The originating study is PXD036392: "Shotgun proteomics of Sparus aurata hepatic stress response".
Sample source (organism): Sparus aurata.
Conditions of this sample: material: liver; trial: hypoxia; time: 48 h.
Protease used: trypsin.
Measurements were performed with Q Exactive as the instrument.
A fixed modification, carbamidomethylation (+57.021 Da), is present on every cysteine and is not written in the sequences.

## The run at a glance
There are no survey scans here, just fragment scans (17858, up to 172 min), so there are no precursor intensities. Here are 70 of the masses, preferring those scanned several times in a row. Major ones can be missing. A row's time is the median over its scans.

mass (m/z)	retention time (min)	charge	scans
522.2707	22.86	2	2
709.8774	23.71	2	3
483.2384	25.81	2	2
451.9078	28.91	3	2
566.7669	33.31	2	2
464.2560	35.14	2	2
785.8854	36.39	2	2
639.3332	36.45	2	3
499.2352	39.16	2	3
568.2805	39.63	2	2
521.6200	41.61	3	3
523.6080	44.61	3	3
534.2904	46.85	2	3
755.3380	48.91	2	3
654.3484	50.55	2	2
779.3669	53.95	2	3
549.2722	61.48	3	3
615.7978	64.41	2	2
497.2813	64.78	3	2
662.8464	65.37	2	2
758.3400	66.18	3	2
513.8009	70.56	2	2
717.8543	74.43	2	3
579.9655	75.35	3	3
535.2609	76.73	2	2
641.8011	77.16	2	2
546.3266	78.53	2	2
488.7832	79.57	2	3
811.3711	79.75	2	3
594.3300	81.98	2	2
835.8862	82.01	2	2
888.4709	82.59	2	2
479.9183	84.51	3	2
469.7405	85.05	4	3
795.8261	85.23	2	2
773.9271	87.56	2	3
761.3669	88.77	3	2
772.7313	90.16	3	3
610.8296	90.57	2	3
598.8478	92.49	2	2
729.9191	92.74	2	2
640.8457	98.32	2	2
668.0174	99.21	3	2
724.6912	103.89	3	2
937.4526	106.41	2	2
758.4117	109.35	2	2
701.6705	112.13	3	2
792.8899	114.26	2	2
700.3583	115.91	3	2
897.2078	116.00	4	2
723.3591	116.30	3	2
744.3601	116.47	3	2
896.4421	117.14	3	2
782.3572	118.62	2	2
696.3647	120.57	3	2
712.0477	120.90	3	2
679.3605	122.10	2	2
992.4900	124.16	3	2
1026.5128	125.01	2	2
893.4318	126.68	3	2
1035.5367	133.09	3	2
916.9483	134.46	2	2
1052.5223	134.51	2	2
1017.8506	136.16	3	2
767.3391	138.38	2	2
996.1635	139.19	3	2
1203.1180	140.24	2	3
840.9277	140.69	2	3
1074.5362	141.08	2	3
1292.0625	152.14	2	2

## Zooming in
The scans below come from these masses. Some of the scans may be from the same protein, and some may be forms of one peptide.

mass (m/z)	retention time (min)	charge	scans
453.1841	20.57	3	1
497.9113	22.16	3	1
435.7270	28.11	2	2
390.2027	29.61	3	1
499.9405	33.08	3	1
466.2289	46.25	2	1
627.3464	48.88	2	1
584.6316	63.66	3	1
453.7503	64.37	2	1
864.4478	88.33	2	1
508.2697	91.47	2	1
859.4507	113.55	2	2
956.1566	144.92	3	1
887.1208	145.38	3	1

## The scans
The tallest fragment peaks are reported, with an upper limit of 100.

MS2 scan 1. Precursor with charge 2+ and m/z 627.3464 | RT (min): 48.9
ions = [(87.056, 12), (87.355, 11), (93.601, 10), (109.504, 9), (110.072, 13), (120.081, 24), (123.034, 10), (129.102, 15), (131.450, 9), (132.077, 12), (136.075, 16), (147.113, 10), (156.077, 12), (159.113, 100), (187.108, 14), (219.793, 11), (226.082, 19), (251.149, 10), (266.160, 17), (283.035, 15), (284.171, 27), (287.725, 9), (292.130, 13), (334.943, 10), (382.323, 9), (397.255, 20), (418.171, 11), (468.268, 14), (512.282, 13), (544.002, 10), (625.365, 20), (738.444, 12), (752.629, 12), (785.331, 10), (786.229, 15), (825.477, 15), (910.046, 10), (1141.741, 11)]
Assigned peaks: 159.113 -> a2; 284.171 -> y2; 625.365 -> y5; 397.255 -> y3; 266.160 -> y2-H2O; 825.477 -> y7; 129.102 -> y1-H2O; 468.268 -> y8-H2O++; 187.108 -> b2; 512.282 -> y4; 110.072 -> imm(H); 738.444 -> y6; 87.056 -> imm(N); 147.113 -> y1; 251.149 -> int LH
Peptide candidates:
- SVNQSLLDLHK [0.99]
Protein: Ferritin (fth1a, A0A671TR55)

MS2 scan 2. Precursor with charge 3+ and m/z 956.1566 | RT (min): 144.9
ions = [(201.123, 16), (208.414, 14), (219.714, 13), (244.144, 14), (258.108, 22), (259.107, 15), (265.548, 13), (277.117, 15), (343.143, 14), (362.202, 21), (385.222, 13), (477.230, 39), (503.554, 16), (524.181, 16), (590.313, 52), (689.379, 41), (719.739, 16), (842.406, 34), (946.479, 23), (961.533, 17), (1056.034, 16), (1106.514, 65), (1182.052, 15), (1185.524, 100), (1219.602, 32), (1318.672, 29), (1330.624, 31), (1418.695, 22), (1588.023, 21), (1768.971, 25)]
Assigned peaks: 1106.514 -> y10; 590.313 -> y6; 689.379 -> y7; 477.230 -> y5; 1219.602 -> y11; 1330.624 -> y12-NH3; 946.479 -> y9; 258.108 -> int QE; 1418.695 -> y13; 362.202 -> y4; 961.533 -> b9; 201.123 -> y2-NH3
Peptide candidates:
- KFTITAADLTADSLAQLCQEVLDGSAK [0.90]
Protein: Protein disulfide-isomerase (LOC115582785, A0A671XF93)

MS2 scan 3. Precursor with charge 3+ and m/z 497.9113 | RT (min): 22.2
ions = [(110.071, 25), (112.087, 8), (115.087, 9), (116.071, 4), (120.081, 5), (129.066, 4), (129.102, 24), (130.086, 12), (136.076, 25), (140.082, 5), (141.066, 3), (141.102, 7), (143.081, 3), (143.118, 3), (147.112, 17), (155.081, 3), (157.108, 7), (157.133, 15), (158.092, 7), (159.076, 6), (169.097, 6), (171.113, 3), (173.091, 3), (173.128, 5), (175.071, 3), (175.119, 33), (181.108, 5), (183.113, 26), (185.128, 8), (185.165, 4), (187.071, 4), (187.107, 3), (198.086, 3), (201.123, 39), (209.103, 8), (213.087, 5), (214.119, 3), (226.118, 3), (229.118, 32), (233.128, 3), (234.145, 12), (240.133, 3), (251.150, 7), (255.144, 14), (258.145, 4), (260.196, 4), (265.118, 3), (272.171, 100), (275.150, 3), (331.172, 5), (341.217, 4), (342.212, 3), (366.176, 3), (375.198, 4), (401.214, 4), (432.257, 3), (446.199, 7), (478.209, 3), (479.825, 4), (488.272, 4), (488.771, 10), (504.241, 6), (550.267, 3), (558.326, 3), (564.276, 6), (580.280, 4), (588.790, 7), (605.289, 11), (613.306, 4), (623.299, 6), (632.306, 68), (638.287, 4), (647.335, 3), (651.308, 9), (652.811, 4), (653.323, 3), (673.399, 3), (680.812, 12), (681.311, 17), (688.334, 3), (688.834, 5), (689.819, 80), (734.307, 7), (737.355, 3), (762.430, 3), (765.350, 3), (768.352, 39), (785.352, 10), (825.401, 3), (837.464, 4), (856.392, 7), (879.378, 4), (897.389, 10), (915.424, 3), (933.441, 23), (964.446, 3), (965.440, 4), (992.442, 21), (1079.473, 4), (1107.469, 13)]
Assigned peaks: 272.171 -> y2; 689.819 -> y12++; 632.306 -> y11++; 201.123 -> a2; 175.119 -> y1; 229.118 -> b2; 136.076 -> imm(Y); 933.441 -> y8; 681.311 -> y12-NH3++; 255.144 -> y2-NH3; 680.812 -> y12-H2O++; 651.308 -> y5; 112.087 -> imm(R-NH3); 446.199 -> int DSSR; 588.790 -> y10++; 158.092 -> y1-NH3; 157.108 -> y1-H2O; 141.102 -> int PA-CO; 623.299 -> y11-H2O++; 169.097 -> int PA; 564.276 -> y4; 331.172 -> int SSR; 401.214 -> y3; 580.280 -> y10-NH3++; 765.350 -> y6; 915.424 -> y8-H2O; 175.071 -> int SS
Peptide candidates:
- LDSSRPANSYEPR [0.99]
Protein: Complement C3-like (LOC115582857, A0A671YR33)

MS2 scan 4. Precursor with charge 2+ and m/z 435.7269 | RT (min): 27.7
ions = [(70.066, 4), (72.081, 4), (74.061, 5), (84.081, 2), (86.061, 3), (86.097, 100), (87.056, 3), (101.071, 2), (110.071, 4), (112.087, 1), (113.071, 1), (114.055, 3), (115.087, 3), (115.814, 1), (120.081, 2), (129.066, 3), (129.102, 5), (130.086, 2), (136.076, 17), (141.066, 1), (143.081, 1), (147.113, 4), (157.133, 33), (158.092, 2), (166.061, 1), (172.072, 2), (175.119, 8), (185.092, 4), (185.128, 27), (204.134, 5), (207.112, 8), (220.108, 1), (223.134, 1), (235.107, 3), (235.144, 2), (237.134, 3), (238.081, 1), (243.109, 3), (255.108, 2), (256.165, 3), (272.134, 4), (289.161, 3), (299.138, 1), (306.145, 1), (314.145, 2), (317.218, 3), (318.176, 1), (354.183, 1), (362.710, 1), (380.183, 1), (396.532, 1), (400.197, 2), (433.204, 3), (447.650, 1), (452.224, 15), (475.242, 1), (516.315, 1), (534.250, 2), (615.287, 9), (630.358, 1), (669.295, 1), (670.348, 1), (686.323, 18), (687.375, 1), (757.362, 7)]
Assigned peaks: 86.097 -> imm(L/I); 157.133 -> a2; 185.128 -> b2; 686.323 -> y5; 136.076 -> imm(Y); 452.224 -> y3; 615.287 -> y4; 175.119 -> y1; 207.112 -> int AY-CO; 757.362 -> y6; 272.134 -> y2-NH3; 289.161 -> y2; 256.165 -> b3; 87.056 -> imm(N); 115.087 -> int AA-CO; 235.107 -> int AY; 158.092 -> y1-NH3; 143.081 -> int AA; 306.145 -> int AAY; 112.087 -> imm(R-NH3); 669.295 -> y5-NH3
Peptide candidates:
- LAAYYNR [0.99]
Protein: Glutathione S-transferase rho (LOC115579343, A0A671U158)

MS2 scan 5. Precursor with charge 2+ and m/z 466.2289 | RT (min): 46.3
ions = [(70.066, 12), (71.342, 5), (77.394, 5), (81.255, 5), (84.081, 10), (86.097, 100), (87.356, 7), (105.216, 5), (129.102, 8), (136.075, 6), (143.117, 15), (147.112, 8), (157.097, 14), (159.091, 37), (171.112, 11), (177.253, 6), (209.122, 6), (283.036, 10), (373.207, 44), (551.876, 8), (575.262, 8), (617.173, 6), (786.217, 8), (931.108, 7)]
Assigned peaks: 86.097 -> imm(L/I); 373.207 -> y3; 159.091 -> imm(W); 143.117 -> a2; 70.066 -> imm(P); 171.112 -> b2; 84.081 -> imm(K-NH3); 147.112 -> y1; 575.262 -> y5; 129.102 -> y1-H2O
Peptide candidates:
- LGWSDPEK [0.60]
Protein: Dicarbonyl/L-xylulose reductase (DCXR, A0A671V4N3), if the peptide is right

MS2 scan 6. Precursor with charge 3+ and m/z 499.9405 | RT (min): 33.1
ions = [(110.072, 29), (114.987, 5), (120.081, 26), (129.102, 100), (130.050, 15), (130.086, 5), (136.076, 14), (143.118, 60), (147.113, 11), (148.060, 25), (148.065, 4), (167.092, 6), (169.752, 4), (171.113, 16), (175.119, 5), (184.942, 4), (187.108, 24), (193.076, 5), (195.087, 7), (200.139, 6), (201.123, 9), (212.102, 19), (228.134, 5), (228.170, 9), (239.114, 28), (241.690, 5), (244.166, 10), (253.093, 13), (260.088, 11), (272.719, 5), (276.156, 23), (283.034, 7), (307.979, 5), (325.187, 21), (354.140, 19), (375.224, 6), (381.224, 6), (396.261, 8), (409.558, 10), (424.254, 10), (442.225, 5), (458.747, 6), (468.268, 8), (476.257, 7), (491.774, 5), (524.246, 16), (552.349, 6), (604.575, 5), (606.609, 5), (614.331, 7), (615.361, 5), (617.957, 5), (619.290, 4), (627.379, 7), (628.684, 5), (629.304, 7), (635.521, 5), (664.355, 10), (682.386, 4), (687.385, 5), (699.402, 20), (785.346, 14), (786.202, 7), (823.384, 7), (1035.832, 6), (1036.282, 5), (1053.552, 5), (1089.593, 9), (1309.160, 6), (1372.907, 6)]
Assigned peaks: 143.118 -> a2; 110.072 -> imm(H); 120.081 -> imm(F); 148.060 -> y1; 276.156 -> y2; 325.187 -> int PNI; 699.402 -> y6; 354.140 -> int THD; 171.113 -> b2; 524.246 -> b5; 130.050 -> y1-H2O; 424.254 -> int PNIV; 409.558 -> y10+++; 244.166 -> a3; 664.355 -> y11++; 1089.593 -> y9; 552.349 -> int PNIVK; 375.224 -> y3
Peptide candidates:
- AVTHDFKPNIVKE [0.99]
Protein: Beta-ureidopropionase (UPB1, A0A671XIF1)

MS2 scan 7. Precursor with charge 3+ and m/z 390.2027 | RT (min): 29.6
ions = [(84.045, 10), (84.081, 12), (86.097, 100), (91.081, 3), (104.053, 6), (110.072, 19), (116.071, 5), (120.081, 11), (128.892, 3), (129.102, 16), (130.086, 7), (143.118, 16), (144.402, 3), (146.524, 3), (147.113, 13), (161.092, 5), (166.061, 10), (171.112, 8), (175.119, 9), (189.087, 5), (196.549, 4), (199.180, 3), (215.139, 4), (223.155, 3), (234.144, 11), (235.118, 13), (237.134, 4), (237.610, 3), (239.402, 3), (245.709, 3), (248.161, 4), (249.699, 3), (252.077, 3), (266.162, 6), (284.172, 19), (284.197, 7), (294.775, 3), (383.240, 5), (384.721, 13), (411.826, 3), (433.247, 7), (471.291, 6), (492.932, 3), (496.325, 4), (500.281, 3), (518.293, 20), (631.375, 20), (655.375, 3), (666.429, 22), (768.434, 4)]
Assigned peaks: 86.097 -> imm(L/I); 518.293 -> y4; 631.375 -> y5; 110.072 -> imm(H); 384.721 -> y6++; 235.118 -> int PH; 84.045 -> imm(E-H2O); 175.119 -> y1; 433.247 -> y7++; 161.092 -> a2; 189.087 -> b2; 768.434 -> y6; 215.139 -> int IT; 500.281 -> y4-H2O
Peptide candidates:
- TSDPHITLER [0.99]
Protein: Complement C3-like (LOC115582857, A0A671YR33)

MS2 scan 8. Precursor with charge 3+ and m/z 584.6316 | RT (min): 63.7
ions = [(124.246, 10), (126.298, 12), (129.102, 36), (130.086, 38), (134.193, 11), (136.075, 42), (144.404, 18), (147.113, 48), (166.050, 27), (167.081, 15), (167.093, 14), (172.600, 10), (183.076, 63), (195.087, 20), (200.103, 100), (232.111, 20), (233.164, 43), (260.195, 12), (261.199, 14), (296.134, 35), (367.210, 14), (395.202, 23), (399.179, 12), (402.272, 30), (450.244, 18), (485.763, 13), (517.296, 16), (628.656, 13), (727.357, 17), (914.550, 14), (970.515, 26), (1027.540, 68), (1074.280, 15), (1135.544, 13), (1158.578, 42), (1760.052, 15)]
Assigned peaks: 200.103 -> b2; 1027.540 -> y10; 183.076 -> b2-NH3; 147.113 -> y1; 1158.578 -> y11; 130.086 -> y1-NH3; 129.102 -> y1-H2O; 296.134 -> int TGH; 402.272 -> y4; 970.515 -> y9; 395.202 -> int VTGH; 195.087 -> int GH; 727.357 -> y14++; 517.296 -> y5; 167.093 -> int GH-CO; 485.763 -> y9++; 260.195 -> y2
Peptide candidates:
- AQVTGHMGPDQLDAALK [0.99]
Protein: Malate dehydrogenase (MDH2, A0A671X6Z0)

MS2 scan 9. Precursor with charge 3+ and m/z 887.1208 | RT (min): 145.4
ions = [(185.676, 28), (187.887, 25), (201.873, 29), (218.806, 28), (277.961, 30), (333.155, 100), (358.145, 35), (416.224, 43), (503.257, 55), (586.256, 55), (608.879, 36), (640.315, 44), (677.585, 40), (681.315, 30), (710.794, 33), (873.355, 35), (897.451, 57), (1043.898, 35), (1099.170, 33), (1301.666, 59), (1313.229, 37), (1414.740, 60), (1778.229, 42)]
Assigned peaks: 333.155 -> b3; 1414.740 -> y13; 1301.666 -> y12; 897.451 -> y9; 586.256 -> int PMEID; 503.257 -> y5; 640.315 -> y6; 416.224 -> y4; 358.145 -> int PME
Peptide candidates:
- FGQITPMEIDILYQLSGLHSPSGR [0.90]
Protein: Solute carrier family 25 member 12 (SLC25A12, A0A671Z363)

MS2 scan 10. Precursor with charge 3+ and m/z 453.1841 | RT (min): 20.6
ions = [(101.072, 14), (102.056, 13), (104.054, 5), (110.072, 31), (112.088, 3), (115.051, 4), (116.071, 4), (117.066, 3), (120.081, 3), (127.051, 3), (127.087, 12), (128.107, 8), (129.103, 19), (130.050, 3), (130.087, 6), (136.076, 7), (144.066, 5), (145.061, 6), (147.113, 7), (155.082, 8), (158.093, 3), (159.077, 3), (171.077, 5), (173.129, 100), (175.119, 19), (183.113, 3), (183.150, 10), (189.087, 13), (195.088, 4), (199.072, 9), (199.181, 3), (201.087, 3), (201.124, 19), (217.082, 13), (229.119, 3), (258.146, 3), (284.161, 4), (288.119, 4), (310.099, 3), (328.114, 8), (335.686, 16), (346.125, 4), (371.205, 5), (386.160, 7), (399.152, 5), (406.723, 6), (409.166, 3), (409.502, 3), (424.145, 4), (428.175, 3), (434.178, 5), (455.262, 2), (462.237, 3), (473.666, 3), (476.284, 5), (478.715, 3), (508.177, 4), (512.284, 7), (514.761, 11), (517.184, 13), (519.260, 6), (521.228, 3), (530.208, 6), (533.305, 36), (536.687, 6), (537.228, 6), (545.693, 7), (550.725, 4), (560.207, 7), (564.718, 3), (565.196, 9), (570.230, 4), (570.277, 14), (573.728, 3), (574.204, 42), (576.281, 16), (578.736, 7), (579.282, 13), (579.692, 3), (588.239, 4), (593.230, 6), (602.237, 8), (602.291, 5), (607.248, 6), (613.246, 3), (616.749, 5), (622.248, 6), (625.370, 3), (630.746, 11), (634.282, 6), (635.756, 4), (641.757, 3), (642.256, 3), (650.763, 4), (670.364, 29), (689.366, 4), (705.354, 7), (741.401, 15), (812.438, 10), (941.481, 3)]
Assigned peaks: none
Peptide candidates: no confident match

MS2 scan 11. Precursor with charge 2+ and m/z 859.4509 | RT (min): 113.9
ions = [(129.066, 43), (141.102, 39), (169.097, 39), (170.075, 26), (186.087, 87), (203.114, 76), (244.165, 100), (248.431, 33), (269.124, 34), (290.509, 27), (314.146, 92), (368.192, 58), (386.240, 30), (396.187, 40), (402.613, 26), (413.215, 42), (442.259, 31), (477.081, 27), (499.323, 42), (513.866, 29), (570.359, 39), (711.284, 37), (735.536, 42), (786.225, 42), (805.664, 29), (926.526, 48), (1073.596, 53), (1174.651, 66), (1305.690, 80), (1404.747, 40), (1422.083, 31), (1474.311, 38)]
Assigned peaks: 244.165 -> y2; 314.146 -> b4; 186.087 -> b3; 1305.690 -> y12; 1174.651 -> y11; 1073.596 -> y10; 926.526 -> y9; 129.066 -> b2; 499.323 -> y5; 413.215 -> b5; 396.187 -> b5-NH3; 1404.747 -> y13; 169.097 -> int AP; 570.359 -> y6; 141.102 -> int AP-CO; 386.240 -> y4
Peptide candidates:
- AGGQVMTFDQLALAAPK [0.99]
Protein: Ribosomal protein L18 (RPL18, A0A671XAA5)

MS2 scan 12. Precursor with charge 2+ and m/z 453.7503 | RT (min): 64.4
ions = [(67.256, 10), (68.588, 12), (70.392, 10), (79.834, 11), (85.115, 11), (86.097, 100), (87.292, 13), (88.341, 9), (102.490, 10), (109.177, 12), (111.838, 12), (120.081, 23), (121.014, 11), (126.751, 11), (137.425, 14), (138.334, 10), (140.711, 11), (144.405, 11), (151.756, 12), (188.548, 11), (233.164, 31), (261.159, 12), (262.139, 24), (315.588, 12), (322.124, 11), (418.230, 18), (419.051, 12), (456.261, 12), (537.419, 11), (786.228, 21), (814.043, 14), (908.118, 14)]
Assigned peaks: 86.097 -> imm(L/I); 233.164 -> a2; 262.139 -> y2; 120.081 -> imm(F); 418.230 -> y4; 261.159 -> b2
Peptide candidates:
- IFLDGVDK [0.90]
Protein: ADP/ATP translocase (si:dkey-251i10.1, A0A671YVT8)

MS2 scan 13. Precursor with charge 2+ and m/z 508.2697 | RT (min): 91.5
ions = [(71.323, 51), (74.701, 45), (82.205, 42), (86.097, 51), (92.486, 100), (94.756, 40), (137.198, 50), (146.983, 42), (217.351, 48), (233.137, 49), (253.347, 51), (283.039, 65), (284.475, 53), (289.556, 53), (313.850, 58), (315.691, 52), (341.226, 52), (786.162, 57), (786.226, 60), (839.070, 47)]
Assigned peaks: none
Peptide candidates: unidentified

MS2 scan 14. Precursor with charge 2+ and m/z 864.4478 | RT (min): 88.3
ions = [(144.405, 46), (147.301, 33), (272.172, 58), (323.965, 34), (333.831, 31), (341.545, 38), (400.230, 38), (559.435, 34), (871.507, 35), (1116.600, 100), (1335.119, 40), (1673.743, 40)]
Assigned peaks: 1116.600 -> y11; 272.172 -> y2; 400.230 -> y3; 871.507 -> y8
Peptide candidates:
- [Acetyl]-SAPGSAVSGTTASVLQPR [0.60]
Protein: Host cell factor 1 (hcfc1a, A0A671W5X0), if the peptide is right

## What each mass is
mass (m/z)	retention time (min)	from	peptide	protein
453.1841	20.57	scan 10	unknown	-
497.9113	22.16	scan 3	LDSSRPANSYEPR	Complement C3-like (A0A671YR33)
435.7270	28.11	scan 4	LAAYYNR	Glutathione S-transferase rho (A0A671U158)
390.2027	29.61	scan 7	TSDPHITLER	Complement C3-like (A0A671YR33)
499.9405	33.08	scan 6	AVTHDFKPNIVKE	UPB1
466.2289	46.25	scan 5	LGWSDPEK (uncertain)	DCXR, if the peptide is right
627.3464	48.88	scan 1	SVNQSLLDLHK	fth1a
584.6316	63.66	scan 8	AQVTGHMGPDQLDAALK	MDH2
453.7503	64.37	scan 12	IFLDGVDK	si:dkey-251i10.1
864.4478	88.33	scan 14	[Acetyl]-SAPGSAVSGTTASVLQPR (uncertain)	hcfc1a, if the peptide is right
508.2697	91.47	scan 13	unknown	-
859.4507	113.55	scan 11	AGGQVMTFDQLALAAPK	RPL18
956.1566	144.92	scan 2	KFTITAADLTADSLAQLCQEVLDGSAK	Protein disulfide-isomerase (A0A671XF93)
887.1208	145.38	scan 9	FGQITPMEIDILYQLSGLHSPSGR	SLC25A12

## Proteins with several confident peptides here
- Scans 3 and 7: 2 peptides of Complement C3-like (LOC115582857, A0A671YR33). These scans cover residues 428-437 and 555-567 of its 1654 residues.